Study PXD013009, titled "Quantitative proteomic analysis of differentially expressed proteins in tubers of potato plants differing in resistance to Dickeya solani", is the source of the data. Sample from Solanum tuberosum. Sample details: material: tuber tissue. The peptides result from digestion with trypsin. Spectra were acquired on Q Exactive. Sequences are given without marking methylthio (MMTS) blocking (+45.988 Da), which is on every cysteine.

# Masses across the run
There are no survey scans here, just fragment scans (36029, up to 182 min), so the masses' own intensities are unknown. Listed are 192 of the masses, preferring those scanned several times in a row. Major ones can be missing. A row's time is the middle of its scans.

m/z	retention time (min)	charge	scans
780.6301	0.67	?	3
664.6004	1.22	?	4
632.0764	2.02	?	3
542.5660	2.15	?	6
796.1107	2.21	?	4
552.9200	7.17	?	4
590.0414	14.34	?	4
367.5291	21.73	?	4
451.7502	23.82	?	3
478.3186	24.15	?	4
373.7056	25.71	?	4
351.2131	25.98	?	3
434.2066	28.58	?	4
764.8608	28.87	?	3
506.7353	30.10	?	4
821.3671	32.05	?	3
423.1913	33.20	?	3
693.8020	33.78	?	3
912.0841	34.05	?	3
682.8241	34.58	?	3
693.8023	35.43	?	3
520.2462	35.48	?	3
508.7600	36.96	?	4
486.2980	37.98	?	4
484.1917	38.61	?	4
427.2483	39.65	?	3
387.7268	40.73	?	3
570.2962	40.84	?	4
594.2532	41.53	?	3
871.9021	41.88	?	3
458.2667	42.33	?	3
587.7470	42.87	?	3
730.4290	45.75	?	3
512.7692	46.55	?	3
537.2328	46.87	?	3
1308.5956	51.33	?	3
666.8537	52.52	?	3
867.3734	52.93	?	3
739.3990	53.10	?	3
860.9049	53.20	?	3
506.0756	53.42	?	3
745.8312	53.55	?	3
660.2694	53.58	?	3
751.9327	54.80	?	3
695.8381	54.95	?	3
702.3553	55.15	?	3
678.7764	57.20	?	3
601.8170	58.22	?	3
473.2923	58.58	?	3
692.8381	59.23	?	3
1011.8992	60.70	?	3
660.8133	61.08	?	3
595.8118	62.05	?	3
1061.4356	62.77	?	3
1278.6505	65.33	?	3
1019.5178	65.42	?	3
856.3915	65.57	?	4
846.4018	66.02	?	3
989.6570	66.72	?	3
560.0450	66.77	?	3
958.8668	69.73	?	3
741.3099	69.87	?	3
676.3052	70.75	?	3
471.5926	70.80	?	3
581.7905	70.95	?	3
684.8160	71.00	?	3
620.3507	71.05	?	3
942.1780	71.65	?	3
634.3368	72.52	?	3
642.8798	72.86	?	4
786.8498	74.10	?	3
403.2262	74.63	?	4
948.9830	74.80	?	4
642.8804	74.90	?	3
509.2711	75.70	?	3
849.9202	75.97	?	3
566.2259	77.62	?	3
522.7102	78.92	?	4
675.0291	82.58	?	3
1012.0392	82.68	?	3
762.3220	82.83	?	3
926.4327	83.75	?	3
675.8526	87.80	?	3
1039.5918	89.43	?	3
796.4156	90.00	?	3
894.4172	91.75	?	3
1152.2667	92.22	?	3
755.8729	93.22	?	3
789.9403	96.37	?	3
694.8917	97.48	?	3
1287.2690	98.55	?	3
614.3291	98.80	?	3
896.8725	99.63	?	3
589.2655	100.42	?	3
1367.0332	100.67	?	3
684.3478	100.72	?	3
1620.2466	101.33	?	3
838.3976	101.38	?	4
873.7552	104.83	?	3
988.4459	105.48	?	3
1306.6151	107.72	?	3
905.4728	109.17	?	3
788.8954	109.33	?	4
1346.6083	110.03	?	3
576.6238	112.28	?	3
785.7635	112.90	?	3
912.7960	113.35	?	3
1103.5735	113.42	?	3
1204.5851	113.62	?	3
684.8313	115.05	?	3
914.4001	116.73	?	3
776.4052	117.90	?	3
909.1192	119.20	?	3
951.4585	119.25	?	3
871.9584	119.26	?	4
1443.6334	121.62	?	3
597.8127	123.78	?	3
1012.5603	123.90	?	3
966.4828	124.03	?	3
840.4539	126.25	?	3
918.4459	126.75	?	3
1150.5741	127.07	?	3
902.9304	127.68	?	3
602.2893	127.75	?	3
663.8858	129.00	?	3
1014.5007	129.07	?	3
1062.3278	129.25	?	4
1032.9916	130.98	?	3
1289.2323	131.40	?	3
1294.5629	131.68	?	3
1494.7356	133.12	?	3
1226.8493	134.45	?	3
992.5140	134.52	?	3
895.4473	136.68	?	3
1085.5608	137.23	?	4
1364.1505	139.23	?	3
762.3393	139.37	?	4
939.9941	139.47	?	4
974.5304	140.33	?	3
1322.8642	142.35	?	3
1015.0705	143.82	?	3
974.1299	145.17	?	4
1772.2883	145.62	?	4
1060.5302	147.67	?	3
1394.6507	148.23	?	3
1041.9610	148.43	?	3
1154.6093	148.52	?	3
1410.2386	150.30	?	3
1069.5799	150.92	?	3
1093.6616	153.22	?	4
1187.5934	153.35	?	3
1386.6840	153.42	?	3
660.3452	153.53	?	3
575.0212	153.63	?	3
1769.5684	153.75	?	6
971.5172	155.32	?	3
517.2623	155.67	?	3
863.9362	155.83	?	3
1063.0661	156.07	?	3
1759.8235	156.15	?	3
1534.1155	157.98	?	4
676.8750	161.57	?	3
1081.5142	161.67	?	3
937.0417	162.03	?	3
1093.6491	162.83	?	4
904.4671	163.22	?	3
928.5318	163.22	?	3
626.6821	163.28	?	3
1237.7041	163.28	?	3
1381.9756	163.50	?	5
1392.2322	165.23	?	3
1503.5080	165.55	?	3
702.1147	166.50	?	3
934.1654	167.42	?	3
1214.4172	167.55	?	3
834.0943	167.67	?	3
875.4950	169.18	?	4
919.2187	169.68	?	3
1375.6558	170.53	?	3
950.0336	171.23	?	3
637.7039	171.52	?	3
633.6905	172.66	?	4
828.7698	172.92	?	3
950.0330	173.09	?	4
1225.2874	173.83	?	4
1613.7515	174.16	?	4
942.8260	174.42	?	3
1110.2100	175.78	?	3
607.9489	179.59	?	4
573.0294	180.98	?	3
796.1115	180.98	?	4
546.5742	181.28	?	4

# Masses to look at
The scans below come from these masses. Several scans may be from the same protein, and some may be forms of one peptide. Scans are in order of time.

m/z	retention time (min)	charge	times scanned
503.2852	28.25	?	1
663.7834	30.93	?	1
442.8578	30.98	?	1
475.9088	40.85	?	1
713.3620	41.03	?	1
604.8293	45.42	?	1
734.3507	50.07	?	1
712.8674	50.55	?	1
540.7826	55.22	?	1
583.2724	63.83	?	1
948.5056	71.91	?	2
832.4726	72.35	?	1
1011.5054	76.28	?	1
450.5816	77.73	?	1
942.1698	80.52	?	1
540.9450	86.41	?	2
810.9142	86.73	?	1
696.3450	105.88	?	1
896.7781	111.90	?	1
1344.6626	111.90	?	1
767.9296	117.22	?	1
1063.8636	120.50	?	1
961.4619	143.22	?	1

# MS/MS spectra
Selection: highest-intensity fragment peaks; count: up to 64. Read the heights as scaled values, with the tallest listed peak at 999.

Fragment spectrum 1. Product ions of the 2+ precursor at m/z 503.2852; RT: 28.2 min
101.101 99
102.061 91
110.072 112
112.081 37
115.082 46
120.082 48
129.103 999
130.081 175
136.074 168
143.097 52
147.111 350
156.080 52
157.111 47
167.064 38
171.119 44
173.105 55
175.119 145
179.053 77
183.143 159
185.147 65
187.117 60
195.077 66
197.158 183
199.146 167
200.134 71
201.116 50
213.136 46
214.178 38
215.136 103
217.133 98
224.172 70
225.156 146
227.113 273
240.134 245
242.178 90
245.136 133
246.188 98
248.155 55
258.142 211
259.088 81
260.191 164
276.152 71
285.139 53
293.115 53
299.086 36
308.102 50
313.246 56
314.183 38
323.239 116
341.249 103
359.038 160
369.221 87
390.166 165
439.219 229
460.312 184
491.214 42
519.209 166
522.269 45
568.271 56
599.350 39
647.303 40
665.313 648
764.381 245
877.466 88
Peak annotations:
- y1, 147.111
- y2, 276.152
- y3, 439.219
- y4, 568.271
- y5, 665.313
- y6, 764.381
- y7, 877.466
- b3, 341.249
- y1-H2O, 129.103
- y2-H2O, 258.142
- y5-H2O, 647.303
- b2-H2O, 224.172
- b2-NH3, 225.156
- b3-H2O, 323.239
- PEY internal, 390.166
- PEYE internal, 519.209
- Imm-Y, 136.074
Top candidate: KLVPEYEK (99%)

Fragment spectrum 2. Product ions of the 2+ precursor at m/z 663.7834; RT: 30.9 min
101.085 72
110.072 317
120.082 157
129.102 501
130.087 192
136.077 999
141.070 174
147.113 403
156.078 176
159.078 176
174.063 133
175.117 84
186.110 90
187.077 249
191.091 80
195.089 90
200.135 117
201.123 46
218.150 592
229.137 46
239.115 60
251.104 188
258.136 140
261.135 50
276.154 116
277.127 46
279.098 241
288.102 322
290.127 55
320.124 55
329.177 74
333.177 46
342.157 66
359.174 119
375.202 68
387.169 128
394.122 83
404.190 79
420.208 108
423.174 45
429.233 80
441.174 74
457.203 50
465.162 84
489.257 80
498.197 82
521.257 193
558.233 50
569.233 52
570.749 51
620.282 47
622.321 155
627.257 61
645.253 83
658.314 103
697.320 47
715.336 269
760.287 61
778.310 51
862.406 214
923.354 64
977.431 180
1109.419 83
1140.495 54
Peak annotations:
- y1, 147.113
- y2, 218.150
- y3, 333.177
- y4, 420.208
- y5, 521.257
- y6, 658.314
- y7, 715.336
- y8, 862.406
- y9, 977.431
- y10, 1140.495
- y10^2, 570.749
- b4, 465.162
- b10, 1109.419
- y1-H2O, 129.102
- y1-NH3, 130.087
- y2-NH3, 201.123
- y7-H2O, 697.320
- a2, 159.078
- GH internal, 195.089
- HT internal, 239.115
- DY-CO internal, 251.104
- DY internal, 279.098
- DFG internal, 320.124
- FGH internal, 342.157
- DYD internal, 394.122
- HTSD internal, 441.174
- Imm-H, 110.072
- Imm-F, 120.082
- Imm-Y, 136.077
Top candidate: ADYDFGHTSDAK (99%)

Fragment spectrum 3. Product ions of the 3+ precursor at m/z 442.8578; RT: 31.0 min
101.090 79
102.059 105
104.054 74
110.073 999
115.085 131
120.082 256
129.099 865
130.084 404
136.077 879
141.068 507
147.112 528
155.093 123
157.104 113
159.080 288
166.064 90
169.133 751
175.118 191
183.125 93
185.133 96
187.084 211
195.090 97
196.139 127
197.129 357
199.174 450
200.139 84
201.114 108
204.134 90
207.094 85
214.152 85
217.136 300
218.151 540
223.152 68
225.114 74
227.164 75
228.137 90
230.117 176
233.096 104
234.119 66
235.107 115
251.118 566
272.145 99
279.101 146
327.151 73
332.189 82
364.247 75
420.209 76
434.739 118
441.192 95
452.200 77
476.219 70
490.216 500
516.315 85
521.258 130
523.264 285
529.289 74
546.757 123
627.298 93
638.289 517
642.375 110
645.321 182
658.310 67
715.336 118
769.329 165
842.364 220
The same neutral mass as scan 2, in a different charge state and at about the same time. Recurring here: that scan's y1, y2, y4, y5, y6 and y7.
Peak annotations:
- y1, 147.112
- y2, 218.151
- y4, 420.209
- y5, 521.258
- y6, 658.310
- y7, 715.336
- y1-NH3, 130.084
- y2-H2O, 200.139
- Imm-H, 110.073
- Imm-F, 120.082
- Imm-Y, 136.077
Top candidate: ADYDFGHTSDAK (99%)

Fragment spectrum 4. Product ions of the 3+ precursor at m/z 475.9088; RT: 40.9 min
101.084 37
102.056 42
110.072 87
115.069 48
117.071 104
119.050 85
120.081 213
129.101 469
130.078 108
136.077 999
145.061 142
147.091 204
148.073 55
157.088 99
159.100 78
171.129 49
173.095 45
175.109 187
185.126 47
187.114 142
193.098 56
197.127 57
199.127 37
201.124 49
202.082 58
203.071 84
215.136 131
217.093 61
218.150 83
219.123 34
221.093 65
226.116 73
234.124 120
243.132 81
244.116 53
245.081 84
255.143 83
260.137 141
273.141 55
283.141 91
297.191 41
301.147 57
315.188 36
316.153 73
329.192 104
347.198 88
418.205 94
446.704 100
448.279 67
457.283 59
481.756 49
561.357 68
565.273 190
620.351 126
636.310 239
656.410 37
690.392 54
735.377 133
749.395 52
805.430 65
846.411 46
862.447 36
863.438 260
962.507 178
Peak annotations:
- y3, 329.192
- y4, 457.283
- y5, 620.351
- y6, 735.377
- y7, 863.438
- y8, 962.507
- y8^2, 481.756
- b2, 221.093
- y2-NH3, 255.143
- y7-NH3, 846.411
- a2, 193.098
- GGS internal, 202.082
- Imm-Y, 136.077
Top candidate: YGGSVVQDYKGPR (99%)

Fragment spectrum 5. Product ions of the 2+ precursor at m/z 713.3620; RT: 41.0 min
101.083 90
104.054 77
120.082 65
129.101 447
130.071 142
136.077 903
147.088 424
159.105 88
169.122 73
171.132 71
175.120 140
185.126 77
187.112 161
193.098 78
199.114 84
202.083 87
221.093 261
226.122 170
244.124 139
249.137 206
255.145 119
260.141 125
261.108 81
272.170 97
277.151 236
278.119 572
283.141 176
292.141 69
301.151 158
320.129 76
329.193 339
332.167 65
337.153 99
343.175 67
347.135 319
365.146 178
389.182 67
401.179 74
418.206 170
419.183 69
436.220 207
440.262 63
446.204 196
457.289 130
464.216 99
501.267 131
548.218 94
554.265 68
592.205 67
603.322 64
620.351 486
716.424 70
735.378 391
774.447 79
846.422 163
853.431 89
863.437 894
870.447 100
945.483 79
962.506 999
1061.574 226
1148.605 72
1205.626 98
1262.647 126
Same neutral mass as scan 4, in a different charge state and at about the same time. Shared peaks include scan 4's b2, y3, y4, y5, y6, y7 and y8.
Peak annotations:
- y1, 175.120
- y2, 272.170
- y3, 329.193
- y4, 457.289
- y5, 620.351
- y6, 735.378
- y7, 863.437
- y8, 962.506
- y9, 1061.574
- y10, 1148.605
- y11, 1205.626
- y11^2, 603.322
- y12, 1262.647
- b2, 221.093
- b4, 365.146
- b5, 464.216
- y2-NH3, 255.145
- y4-NH3, 440.262
- y8-NH3, 945.483
- b4-H2O, 347.135
- b5-H2O, 446.204
- a2, 193.098
- a4, 337.153
- a5, 436.220
- GGS internal, 202.083
- GGSV internal, 301.151
- Imm-Y, 136.077
Top candidate: YGGSVVQDYKGPR (99%)

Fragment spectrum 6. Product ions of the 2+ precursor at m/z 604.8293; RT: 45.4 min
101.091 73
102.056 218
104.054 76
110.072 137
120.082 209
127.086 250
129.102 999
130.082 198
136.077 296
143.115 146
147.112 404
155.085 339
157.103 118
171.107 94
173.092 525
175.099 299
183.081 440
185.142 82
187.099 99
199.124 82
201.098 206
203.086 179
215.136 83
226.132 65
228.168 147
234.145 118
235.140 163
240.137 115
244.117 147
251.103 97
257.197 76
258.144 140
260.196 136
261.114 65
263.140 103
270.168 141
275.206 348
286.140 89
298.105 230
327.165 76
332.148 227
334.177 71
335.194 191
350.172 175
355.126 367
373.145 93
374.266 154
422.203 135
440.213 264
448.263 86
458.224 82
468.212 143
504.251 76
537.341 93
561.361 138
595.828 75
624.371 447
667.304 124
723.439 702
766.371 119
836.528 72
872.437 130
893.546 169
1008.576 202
Peak annotations:
- y1, 147.112
- y2, 275.206
- y4, 537.341
- y5, 624.371
- y6, 723.439
- y7, 836.528
- y8, 893.546
- y9, 1008.576
- y1-H2O, 129.102
- y2-H2O, 257.197
- b3-H2O, 298.105
- b4-H2O, 355.126
- b5-H2O, 468.212
- a1, 102.056
- a2, 173.092
- p-H2O^2, 595.828
- DGI internal, 286.140
- VSY internal, 350.172
- Imm-Y, 136.077
Top candidate: EADGIVSYVKK (99%)

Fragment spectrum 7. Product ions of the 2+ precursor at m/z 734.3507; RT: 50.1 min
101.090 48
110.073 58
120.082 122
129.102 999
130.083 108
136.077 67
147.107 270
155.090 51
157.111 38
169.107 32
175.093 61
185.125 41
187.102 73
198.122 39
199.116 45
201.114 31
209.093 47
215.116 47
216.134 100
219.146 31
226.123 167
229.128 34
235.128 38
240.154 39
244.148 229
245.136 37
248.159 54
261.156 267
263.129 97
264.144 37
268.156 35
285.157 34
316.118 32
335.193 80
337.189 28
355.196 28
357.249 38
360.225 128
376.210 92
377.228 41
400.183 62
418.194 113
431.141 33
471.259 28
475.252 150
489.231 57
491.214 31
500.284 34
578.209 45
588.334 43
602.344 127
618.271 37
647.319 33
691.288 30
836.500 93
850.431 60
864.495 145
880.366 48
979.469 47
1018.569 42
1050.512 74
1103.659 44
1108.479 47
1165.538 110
Peak annotations:
- y2, 261.156
- y3, 360.225
- y4, 475.252
- y5, 588.334
- y7, 850.431
- y8, 979.469
- y9, 1050.512
- y10, 1165.538
- y11^2, 647.319
- b4, 418.194
- b5, 489.231
- b6, 618.271
- b8, 880.366
- b10, 1108.479
- y1-H2O, 129.102
- b3-H2O, 285.157
- b4-H2O, 400.183
- DAED internal, 431.141
- DFID internal, 491.214
- Imm-F, 120.082
Top candidate: SSKDAEDFIDVNK (99%)

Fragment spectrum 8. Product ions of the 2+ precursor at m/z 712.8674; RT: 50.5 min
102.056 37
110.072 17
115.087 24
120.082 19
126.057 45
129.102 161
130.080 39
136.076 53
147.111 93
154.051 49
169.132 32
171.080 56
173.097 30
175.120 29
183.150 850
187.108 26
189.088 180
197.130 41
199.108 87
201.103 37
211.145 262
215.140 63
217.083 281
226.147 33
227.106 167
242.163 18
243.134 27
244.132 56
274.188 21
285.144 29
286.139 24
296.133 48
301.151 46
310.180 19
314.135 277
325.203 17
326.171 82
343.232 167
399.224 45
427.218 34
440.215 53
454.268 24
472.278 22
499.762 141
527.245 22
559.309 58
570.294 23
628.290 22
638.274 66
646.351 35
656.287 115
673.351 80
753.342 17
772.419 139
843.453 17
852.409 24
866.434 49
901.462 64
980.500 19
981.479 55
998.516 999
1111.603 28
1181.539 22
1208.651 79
Peak annotations:
- y1, 147.111
- y3, 343.232
- y4, 472.278
- y5, 559.309
- y6, 673.351
- y7, 772.419
- y8, 901.462
- y9, 998.516
- y9^2, 499.762
- y10, 1111.603
- y11, 1208.651
- b2, 217.083
- b3, 314.135
- b4, 427.218
- b8, 866.434
- y1-H2O, 129.102
- y4-H2O, 454.268
- y9-H2O, 980.500
- a2, 189.088
- a3, 286.139
- a4, 399.224
- PV-CO internal, 169.132
- PI-CO internal, 183.150
- PV internal, 197.130
- PI internal, 211.145
- VNS internal, 301.151
- PEV internal, 326.171
- PEVN internal, 440.215
- PEVNS internal, 527.245
- PEVNSE internal, 656.287
- Imm-E, 102.056
Top candidate: SEPIPEVNSEPVK (99%)

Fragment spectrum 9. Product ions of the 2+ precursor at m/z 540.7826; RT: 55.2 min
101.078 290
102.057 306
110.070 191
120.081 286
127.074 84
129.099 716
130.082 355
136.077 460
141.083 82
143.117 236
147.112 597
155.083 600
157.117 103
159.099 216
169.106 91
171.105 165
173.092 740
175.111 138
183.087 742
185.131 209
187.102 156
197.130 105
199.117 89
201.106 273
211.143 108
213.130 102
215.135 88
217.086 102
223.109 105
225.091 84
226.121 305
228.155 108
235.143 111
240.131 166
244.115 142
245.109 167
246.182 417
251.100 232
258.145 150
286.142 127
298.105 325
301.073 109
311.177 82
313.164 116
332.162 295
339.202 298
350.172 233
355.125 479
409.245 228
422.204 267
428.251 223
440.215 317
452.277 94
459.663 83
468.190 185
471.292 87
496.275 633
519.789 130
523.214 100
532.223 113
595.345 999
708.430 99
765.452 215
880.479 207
Relative to scan 6, the neutral mass is about 128.09 Da lighter. The peaks in common include that scan's y1. Shifted by that mass: that scan's y4 to 409.245 (y3 here), y5 to 496.275 (y4 here), y6 to 595.345 (y5 here), y7 to 708.430 (y6 here), y8 to 765.452 (y7 here).
Peak annotations:
- y1, 147.112
- y2, 246.182
- y3, 409.245
- y4, 496.275
- y5, 595.345
- y6, 708.430
- y7, 765.452
- y8, 880.479
- b3-H2O, 298.105
- b4-H2O, 355.125
- a1, 102.057
- a2, 173.092
- DGI internal, 286.142
- VSY-H2O internal, 332.162
- VSY internal, 350.172
- Imm-Y, 136.077
Top candidate: EADGIVSYVK (99%)

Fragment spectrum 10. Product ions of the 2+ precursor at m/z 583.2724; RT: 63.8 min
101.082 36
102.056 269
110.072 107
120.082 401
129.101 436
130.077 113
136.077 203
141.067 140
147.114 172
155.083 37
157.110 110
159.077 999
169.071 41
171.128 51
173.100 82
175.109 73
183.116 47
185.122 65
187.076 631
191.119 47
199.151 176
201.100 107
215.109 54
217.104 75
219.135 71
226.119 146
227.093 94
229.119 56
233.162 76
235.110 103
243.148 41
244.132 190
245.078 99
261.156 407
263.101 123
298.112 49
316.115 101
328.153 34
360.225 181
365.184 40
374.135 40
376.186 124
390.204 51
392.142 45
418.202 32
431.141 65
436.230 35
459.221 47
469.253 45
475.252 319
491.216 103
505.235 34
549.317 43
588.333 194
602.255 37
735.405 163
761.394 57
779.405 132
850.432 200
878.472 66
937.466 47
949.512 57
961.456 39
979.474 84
Compared with scan 7, the neutral mass is about 302.16 Da lighter. Shared peaks include scan 7's y2, y3, y4, y5, y7 and y8. Moved by the same mass: scan 7's b6 to 316.115 (b3 here).
Peak annotations:
- y1, 147.114
- y2, 261.156
- y3, 360.225
- y4, 475.252
- y5, 588.333
- y6, 735.405
- y7, 850.432
- y8, 979.474
- b3, 316.115
- b4, 431.141
- y1-H2O, 129.101
- y2-NH3, 244.132
- y8-H2O, 961.456
- a2, 159.077
- ID internal, 229.119
- DF-CO internal, 235.110
- ED internal, 245.078
- DF internal, 263.101
- DFI internal, 376.186
- DFID internal, 491.216
- Imm-E, 102.056
- Imm-F, 120.082
Top candidate: DAEDFIDVNK (99%)

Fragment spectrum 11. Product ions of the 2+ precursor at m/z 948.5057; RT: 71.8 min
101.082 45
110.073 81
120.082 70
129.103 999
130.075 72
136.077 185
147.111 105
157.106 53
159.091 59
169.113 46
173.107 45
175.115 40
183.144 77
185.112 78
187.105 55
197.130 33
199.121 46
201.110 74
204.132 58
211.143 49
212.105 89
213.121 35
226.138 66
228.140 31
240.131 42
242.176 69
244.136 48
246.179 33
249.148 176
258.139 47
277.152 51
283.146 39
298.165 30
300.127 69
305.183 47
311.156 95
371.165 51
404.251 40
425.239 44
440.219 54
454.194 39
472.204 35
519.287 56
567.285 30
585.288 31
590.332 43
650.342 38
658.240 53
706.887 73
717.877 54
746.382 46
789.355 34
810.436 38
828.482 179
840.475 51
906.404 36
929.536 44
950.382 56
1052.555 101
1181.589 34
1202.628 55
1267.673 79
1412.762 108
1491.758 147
Peak annotations:
- y1, 147.111
- y2, 246.179
- y4, 519.287
- y5, 590.332
- y7, 840.475
- y9, 1052.555
- y10, 1181.589
- y13, 1491.758
- y13^2, 746.382
- y14^2, 810.436
- b2, 277.152
- y1-H2O, 129.103
- Imm-H, 110.073
- Imm-Y, 136.077
- Imm-W, 159.091
Top candidate: YLKPNVEPDHIASWVK (99%)

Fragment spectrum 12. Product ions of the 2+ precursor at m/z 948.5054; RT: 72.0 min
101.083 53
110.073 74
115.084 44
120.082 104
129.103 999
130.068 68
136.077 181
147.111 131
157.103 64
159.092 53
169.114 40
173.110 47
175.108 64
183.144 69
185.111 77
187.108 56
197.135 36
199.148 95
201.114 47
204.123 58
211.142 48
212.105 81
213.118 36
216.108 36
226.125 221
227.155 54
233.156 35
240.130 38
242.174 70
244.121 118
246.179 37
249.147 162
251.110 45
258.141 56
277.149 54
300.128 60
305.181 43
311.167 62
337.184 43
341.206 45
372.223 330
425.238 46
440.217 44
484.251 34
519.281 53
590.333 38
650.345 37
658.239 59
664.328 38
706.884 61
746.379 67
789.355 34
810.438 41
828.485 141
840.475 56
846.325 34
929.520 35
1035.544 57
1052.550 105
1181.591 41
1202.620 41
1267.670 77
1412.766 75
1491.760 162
The same precursor as scan 11 and at about the same time. Shared peaks include that scan's y2, y5, y7, y9, y10, y13, y13^2 and y14^2.
Peak annotations:
- y1, 147.111
- y2, 246.179
- y5, 590.333
- y7, 840.475
- y9, 1052.550
- y10, 1181.591
- y13, 1491.760
- y13^2, 746.379
- y14^2, 810.438
- y1-H2O, 129.103
- y9-NH3, 1035.544
- Imm-H, 110.073
- Imm-Y, 136.077
- Imm-W, 159.092
Top candidate: YLKPNVEPDHIASWVK (99%)

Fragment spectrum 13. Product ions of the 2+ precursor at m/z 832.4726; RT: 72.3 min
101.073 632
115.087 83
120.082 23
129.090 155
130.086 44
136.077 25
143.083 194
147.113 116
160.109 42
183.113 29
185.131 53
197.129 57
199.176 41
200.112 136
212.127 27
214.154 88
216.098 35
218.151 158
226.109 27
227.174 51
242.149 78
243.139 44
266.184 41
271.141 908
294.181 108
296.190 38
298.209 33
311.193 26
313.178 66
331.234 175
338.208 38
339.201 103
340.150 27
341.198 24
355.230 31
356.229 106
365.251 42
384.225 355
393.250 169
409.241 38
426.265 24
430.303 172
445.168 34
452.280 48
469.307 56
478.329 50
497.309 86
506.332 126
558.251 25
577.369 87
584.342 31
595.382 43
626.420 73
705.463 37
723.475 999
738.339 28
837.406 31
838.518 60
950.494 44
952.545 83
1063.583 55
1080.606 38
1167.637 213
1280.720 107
Peak annotations:
- y1, 147.113
- y2, 218.151
- y3, 331.234
- y4, 430.303
- y6, 626.420
- y7, 723.475
- y9, 952.545
- y10, 1080.606
- y11, 1167.637
- y12, 1280.720
- b2, 143.083
- b3, 271.141
- b4, 384.225
- b5, 497.309
- b6, 584.342
- y1-NH3, 130.086
- y10-NH3, 1063.583
- a2, 115.087
- a4, 356.229
- LA internal, 185.131
- PV internal, 197.129
- QI-CO internal, 214.154
- SQ internal, 216.098
- IL internal, 227.174
- QI internal, 242.149
- PPV internal, 294.181
- PPVV internal, 393.250
- SQND internal, 445.168
- PPVVL internal, 506.332
- PPVVLA internal, 577.369
- Imm-Q, 101.073
Top candidate: AAQILSQNDPPVVLAK (99%)

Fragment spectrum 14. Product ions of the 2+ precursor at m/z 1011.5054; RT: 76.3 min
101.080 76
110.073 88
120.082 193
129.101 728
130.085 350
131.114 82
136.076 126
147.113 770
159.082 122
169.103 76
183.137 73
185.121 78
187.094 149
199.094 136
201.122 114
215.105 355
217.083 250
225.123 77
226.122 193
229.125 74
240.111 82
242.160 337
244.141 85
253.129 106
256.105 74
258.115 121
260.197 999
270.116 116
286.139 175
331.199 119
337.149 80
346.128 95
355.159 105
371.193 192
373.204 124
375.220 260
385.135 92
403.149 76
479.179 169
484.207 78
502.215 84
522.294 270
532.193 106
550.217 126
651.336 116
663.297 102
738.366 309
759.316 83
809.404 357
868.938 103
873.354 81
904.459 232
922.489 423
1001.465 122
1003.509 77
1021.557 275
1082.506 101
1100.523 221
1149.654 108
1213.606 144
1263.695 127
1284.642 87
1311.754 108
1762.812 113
Peak annotations:
- y1, 147.113
- y2, 260.197
- y3, 375.220
- y4, 522.294
- y5, 651.336
- y6, 738.366
- y7, 809.404
- y8, 922.489
- y9, 1021.557
- y10, 1149.654
- y11, 1263.695
- y15^2, 868.938
- y16^2, 904.459
- b2, 215.105
- b3, 286.139
- b5, 502.215
- b7, 759.316
- b8, 873.354
- b10, 1100.523
- b11, 1213.606
- b12, 1284.642
- b16, 1762.812
- y1-H2O, 129.101
- y1-NH3, 130.085
- b4-H2O, 355.159
- b5-H2O, 484.207
- b10-H2O, 1082.506
- SE internal, 217.083
- DASE internal, 403.149
- SEFD internal, 479.179
- Imm-F, 120.082
Top candidate: VDASEEQNKVLASEFDIK (99%)

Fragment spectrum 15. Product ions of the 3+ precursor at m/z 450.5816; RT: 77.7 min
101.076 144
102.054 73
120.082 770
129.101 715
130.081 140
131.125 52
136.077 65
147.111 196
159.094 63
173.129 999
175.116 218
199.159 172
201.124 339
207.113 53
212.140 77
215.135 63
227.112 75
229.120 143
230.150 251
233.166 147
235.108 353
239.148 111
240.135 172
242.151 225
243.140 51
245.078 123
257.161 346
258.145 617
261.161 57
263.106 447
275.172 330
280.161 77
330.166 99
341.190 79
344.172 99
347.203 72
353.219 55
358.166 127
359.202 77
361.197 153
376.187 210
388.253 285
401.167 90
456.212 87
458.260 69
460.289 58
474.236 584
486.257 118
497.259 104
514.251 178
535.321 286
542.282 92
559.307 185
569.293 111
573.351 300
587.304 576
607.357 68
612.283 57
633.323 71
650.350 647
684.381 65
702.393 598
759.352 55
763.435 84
Peak annotations:
- y1, 147.111
- y2, 275.172
- y3, 388.253
- y4, 535.321
- y5, 650.350
- y6, 763.435
- b2, 230.150
- b5, 587.304
- y1-H2O, 129.101
- y2-H2O, 257.161
- y2-NH3, 258.145
- y5-NH3, 633.323
- b2-H2O, 212.140
- b4-H2O, 456.212
- b5-H2O, 569.293
- a5, 559.307
- IDF internal, 376.187
- KEDI internal, 486.257
- Imm-E, 102.054
- Imm-F, 120.082
Top candidate: TKEDIIDFIQK (99%)

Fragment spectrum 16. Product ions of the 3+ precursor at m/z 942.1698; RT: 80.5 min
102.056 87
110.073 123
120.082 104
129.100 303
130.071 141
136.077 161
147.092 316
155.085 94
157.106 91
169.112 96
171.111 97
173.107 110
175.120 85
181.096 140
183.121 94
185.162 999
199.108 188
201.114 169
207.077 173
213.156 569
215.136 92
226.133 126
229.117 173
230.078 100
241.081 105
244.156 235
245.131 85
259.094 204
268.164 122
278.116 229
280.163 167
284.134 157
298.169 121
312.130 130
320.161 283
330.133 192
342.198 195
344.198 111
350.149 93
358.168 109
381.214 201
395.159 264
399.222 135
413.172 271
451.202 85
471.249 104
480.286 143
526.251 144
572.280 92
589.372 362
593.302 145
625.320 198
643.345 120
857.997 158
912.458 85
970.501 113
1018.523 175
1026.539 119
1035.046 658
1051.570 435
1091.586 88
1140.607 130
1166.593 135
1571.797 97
Peak annotations:
- y5, 589.372
- y9, 1051.570
- y10, 1166.593
- y13, 1571.797
- y18^2, 1035.046
- y19^2, 1091.586
- b2, 213.156
- b3, 342.198
- b4, 471.249
- y18-NH3^2, 1026.539
- b6-H2O, 625.320
- a2, 185.162
- EEA internal, 330.133
- PFV internal, 344.198
- PTVT internal, 399.222
- Imm-E, 102.056
- Imm-H, 110.073
- Imm-F, 120.082
- Imm-Y, 136.077
Top candidate: LVEEATIPTVTVYNKDPNNHPFVVK (90%)

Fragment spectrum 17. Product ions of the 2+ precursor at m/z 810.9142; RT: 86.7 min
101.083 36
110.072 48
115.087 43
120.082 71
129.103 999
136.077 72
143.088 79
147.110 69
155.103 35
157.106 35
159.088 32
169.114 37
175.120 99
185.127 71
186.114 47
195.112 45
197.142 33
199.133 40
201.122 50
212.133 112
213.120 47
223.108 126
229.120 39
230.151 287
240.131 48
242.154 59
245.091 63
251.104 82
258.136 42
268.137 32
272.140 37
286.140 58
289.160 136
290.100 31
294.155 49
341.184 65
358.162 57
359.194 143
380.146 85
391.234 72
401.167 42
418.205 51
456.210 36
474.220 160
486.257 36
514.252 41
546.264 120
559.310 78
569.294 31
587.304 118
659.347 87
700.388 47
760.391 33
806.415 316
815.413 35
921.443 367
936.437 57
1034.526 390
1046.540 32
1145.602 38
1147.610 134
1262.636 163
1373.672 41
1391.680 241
Peak annotations:
- y1, 175.120
- y2, 289.160
- y3, 418.205
- y4, 546.264
- y5, 659.347
- y6, 806.415
- y7, 921.443
- y8, 1034.526
- y9, 1147.610
- y10, 1262.636
- y11, 1391.680
- y12^2, 760.391
- b2, 230.151
- b3, 359.194
- b4, 474.220
- b5, 587.304
- b6, 700.388
- b7, 815.413
- y11-H2O, 1373.672
- b2-NH3, 213.120
- b3-H2O, 341.184
- b4-H2O, 456.210
- b5-H2O, 569.294
- a5, 559.310
- DI-CO internal, 201.122
- DI internal, 229.120
- EDI internal, 358.162
- KEDI internal, 486.257
- Imm-F, 120.082
Top candidate: TKEDIIDFIQENR (99%)

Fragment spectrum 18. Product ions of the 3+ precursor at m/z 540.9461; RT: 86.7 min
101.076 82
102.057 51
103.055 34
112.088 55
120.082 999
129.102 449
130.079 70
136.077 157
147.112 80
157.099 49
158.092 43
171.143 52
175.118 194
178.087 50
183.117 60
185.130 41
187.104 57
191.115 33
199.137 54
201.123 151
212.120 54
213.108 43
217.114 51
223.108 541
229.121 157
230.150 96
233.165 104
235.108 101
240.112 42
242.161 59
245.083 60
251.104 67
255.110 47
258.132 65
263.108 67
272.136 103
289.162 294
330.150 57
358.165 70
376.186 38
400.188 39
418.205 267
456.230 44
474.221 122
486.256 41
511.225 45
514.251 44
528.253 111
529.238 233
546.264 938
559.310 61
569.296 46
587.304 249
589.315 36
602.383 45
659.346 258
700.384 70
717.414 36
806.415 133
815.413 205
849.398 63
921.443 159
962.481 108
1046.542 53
Same neutral mass as scan 17, at another charge and at about the same time. Recurring here: that scan's b7, y1, y2, y3, y4, y5, y6 and y7.
Peak annotations:
- y1, 175.118
- y2, 289.162
- y3, 418.205
- y4, 546.264
- y5, 659.346
- y6, 806.415
- y7, 921.443
- b2, 230.150
- b4, 474.221
- b5, 587.304
- b6, 700.384
- b7, 815.413
- b8, 962.481
- y1-NH3, 158.092
- y2-NH3, 272.136
- y4-H2O, 528.253
- y4-NH3, 529.238
- b5-H2O, 569.296
- a5, 559.310
- IDF internal, 376.186
- KEDI internal, 486.256
- Imm-E, 102.057
- Imm-R-NH3, 112.088
- Imm-F, 120.082
Top candidate: TKEDIIDFIQENR (99%)

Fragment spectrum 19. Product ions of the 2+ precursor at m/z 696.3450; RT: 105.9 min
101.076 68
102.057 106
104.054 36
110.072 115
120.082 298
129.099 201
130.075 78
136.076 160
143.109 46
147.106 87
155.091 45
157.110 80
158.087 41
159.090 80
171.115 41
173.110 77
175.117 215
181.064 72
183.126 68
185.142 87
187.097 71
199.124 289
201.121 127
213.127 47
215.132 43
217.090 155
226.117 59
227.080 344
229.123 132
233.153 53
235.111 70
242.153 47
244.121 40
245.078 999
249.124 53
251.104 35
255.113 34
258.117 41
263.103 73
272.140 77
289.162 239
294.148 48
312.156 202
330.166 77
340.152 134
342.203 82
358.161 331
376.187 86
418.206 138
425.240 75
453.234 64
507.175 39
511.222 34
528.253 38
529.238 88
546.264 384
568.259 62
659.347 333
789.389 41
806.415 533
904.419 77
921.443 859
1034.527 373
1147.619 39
Compared with scan 17, this peptide measures about 229.14 Da lighter. Shared peaks include scan 17's y2, y3, y4, y5, y6, y7, y8 and y9. Shifted by that mass: scan 17's b4 to 245.078 (b2 here), b5 to 358.161 (b3 here).
Peak annotations:
- y1, 175.117
- y2, 289.162
- y3, 418.206
- y4, 546.264
- y5, 659.347
- y6, 806.415
- y7, 921.443
- y8, 1034.527
- y9, 1147.619
- b2, 245.078
- b3, 358.161
- y1-H2O, 157.110
- y4-H2O, 528.253
- y4-NH3, 529.238
- y6-NH3, 789.389
- y7-NH3, 904.419
- b3-H2O, 340.152
- b4-H2O, 453.234
- b5-H2O, 568.259
- a1, 102.057
- a3, 330.166
- DF internal, 263.103
- DII internal, 342.203
- IDF internal, 376.187
- Imm-F, 120.082
Top candidate: EDIIDFIQENR (99%)

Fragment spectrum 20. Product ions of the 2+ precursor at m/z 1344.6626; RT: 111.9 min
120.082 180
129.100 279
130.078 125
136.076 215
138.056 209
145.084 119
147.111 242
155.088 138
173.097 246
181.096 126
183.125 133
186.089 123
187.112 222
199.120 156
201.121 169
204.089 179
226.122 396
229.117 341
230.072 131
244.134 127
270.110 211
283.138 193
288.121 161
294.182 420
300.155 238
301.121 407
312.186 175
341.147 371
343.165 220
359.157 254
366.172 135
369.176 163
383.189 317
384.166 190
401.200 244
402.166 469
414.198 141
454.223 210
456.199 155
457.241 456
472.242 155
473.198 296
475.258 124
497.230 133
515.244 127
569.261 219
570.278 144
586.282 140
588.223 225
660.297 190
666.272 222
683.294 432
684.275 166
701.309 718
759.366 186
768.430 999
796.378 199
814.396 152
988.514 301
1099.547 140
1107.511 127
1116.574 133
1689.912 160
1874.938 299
Peak annotations:
- y1, 147.111
- y2, 294.182
- y3, 457.241
- y6, 768.430
- y8, 988.514
- y9, 1116.574
- y16, 1874.938
- b2, 229.117
- b3, 300.155
- b4, 401.200
- b5, 472.242
- b6, 586.282
- b7, 701.309
- b8, 814.396
- y1-H2O, 129.100
- y9-NH3, 1099.547
- b4-H2O, 383.189
- b5-H2O, 454.223
- b6-NH3, 569.261
- b7-H2O, 683.294
- b7-NH3, 684.275
- b8-H2O, 796.378
- a2, 201.121
- AN internal, 186.089
- DAT-H2O internal, 270.110
- PQG internal, 283.138
- DAT internal, 288.121
- DATA internal, 359.157
- ANDI internal, 414.198
- YPTL internal, 475.258
- PQGTFE internal, 660.297
- Imm-F, 120.082
- Imm-Y, 136.076
Top candidate: IDATANDIPQGTFEVQGYPTLYFK (99%)

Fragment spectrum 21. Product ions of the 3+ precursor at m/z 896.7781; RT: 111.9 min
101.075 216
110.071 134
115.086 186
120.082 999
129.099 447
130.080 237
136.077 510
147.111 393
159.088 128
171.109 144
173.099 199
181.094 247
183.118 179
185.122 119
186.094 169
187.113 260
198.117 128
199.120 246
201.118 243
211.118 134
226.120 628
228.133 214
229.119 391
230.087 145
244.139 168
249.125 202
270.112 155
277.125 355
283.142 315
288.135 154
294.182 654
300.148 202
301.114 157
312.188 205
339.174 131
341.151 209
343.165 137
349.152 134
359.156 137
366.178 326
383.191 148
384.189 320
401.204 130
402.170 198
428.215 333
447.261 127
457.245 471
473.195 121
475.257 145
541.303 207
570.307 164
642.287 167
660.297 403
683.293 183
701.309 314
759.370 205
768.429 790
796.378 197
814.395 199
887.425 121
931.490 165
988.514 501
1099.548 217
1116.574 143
The same neutral mass as scan 20, in a different charge state and at about the same time. The peaks in common include scan 20's b7, b8, y1, y2, y3, y6, y8 and y9.
Peak annotations:
- y1, 147.111
- y2, 294.182
- y3, 457.245
- y6, 768.429
- y7, 931.490
- y8, 988.514
- y9, 1116.574
- b2, 229.119
- b4, 401.204
- b7, 701.309
- b8, 814.395
- y9-NH3, 1099.548
- b4-H2O, 383.191
- b7-H2O, 683.293
- b8-H2O, 796.378
- PQG internal, 283.142
- AND internal, 301.114
- QGY internal, 349.152
- DATA internal, 359.156
- PQGT internal, 384.189
- YPTL internal, 475.257
- PQGTFE internal, 660.297
- Imm-F, 120.082
- Imm-Y, 136.077
Top candidate: IDATANDIPQGTFEVQGYPTLYFK (90%)

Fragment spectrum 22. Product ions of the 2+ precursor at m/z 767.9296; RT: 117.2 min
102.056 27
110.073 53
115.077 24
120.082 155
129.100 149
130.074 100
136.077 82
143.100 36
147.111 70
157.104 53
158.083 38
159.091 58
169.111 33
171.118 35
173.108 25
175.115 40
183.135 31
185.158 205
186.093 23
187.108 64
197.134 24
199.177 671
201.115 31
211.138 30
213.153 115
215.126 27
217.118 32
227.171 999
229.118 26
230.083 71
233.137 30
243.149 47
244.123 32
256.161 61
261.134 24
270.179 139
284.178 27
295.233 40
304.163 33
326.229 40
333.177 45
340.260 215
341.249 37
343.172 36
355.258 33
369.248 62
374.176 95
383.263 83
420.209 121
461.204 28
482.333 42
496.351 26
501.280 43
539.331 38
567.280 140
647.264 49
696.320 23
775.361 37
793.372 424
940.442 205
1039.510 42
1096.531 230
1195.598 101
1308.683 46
Peak annotations:
- y1, 147.111
- y3, 333.177
- y4, 420.209
- y5, 567.280
- y6, 696.320
- y7, 793.372
- y8, 940.442
- y9, 1039.510
- y10, 1096.531
- y11, 1195.598
- y12, 1308.683
- b3, 340.260
- b5, 496.351
- y7-H2O, 775.361
- IVG internal, 270.179
- GVF internal, 304.163
- IVGV internal, 369.248
- IIVG internal, 383.263
- PEFS internal, 461.204
- PEFSGE internal, 647.264
- Imm-E, 102.056
- Imm-F, 120.082
Top candidate: IIIVGVFPEFSGEK (99%)

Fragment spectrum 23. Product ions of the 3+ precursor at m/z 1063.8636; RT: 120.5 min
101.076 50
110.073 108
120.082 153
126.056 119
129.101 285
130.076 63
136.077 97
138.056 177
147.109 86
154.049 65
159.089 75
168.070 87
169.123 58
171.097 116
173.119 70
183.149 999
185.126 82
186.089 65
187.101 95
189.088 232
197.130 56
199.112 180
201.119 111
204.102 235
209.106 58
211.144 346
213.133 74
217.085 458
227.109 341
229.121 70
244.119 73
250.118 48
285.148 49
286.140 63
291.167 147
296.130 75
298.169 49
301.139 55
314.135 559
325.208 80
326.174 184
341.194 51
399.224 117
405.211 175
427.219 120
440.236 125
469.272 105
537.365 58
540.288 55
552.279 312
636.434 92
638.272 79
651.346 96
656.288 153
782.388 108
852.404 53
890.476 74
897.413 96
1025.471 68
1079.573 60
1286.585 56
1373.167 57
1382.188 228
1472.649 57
Against scan 8, the neutral mass is about 1764.85 Da heavier. The peaks in common include that scan's b2, b3 and b4. Moved by the same mass, divided by the ion's charge: that scan's y9^2 to 1382.188 (y25^2 here).
Peak annotations:
- y3, 291.167
- y4, 405.211
- y5, 552.279
- y6, 651.346
- y6^2, 326.174
- y7, 782.388
- y8, 897.413
- y9, 1025.471
- y11, 1286.585
- y13, 1472.649
- y25^2, 1382.188
- b2, 217.085
- b3, 314.135
- b4, 427.219
- y1-H2O, 129.101
- a2, 189.088
- a3, 286.140
- a4, 399.224
- PEVNSE internal, 656.288
- Imm-F, 120.082
Top candidate: SEPIPEVNSEPVKVLVADNFQDMVFNSGK (90%)

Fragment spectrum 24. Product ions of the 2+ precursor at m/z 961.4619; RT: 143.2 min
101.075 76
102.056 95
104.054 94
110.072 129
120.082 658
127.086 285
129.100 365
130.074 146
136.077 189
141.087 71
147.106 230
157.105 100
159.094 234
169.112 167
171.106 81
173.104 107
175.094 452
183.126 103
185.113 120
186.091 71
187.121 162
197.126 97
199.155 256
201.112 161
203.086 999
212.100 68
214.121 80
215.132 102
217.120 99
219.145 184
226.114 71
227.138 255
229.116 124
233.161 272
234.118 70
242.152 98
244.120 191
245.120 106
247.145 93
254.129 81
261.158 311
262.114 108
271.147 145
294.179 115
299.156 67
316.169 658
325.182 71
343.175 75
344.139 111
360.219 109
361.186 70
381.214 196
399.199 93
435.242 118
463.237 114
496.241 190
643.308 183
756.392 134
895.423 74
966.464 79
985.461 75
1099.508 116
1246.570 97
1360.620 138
Peak annotations:
- y2, 294.179
- y3, 381.214
- y4, 496.241
- y5, 643.308
- y6, 756.392
- y8, 985.461
- y9, 1099.508
- y10, 1246.570
- y11, 1360.620
- b2, 203.086
- b3, 316.169
- b4, 463.237
- a4, 435.242
- FVN internal, 361.186
- Imm-M, 104.054
- Imm-F, 120.082
Top candidate: AMLFVNFNNDLFDSFK (99%)

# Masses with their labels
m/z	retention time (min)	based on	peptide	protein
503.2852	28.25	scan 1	KLVPEYEK	Protein disulfide-isomerase (M1BHF1)
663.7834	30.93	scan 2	ADYDFGHTSDAK	Protein disulfide-isomerase (M1BHF1)
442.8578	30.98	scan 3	ADYDFGHTSDAK	Protein disulfide-isomerase (M1BHF1)
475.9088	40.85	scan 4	YGGSVVQDYKGPR	Protein disulfide-isomerase (M1BHF1)
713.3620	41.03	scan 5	YGGSVVQDYKGPR	Protein disulfide-isomerase (M1BHF1)
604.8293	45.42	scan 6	EADGIVSYVKK	Protein disulfide-isomerase (M1BHF1)
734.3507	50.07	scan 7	SSKDAEDFIDVNK	Protein disulfide-isomerase (M1BHF1)
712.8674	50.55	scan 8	SEPIPEVNSEPVK	Protein disulfide-isomerase (M1BHF1)
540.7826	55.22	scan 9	EADGIVSYVK	Protein disulfide-isomerase (M1BHF1)
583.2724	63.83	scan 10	DAEDFIDVNK	Protein disulfide-isomerase (M1BHF1)
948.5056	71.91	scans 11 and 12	YLKPNVEPDHIASWVK	Protein disulfide-isomerase (M1BHF1)
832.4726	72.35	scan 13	AAQILSQNDPPVVLAK	Protein disulfide-isomerase (M1BHF1)
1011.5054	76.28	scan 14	VDASEEQNKVLASEFDIK	Protein disulfide-isomerase (M1BHF1)
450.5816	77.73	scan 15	TKEDIIDFIQK	a variant or close relative of Protein disulfide-isomerase (M1BHF1)
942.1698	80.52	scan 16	LVEEATIPTVTVYNKDPNNHPFVVK	Protein disulfide-isomerase (M1BHF1)
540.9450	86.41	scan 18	TKEDIIDFIQENR	Protein disulfide-isomerase (M1BHF1)
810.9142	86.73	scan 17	TKEDIIDFIQENR	Protein disulfide-isomerase (M1BHF1)
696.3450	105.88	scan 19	EDIIDFIQENR	Protein disulfide-isomerase (M1BHF1)
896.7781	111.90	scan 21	IDATANDIPQGTFEVQGYPTLYFK	Protein disulfide-isomerase (M1BHF1)
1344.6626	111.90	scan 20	IDATANDIPQGTFEVQGYPTLYFK	Protein disulfide-isomerase (M1BHF1)
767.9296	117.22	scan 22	IIIVGVFPEFSGEK	Protein disulfide-isomerase (M1BHF1)
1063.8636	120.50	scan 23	SEPIPEVNSEPVKVLVADNFQDMVFNSGK	Protein disulfide-isomerase (M1BHF1)
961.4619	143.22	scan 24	AMLFVNFNNDLFDSFK	Protein disulfide-isomerase (M1BHF1)

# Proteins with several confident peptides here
- Scans 1, 2, 3, 4, 5, 6, 7, 8, 9, 10, 11, 12, 13, 14, 15, 16, 17, 18, 19, 20, 21, 22, 23 and 24: 19 peptides of Protein disulfide-isomerase (LOC102592089, M1BHF1) or of its close relatives.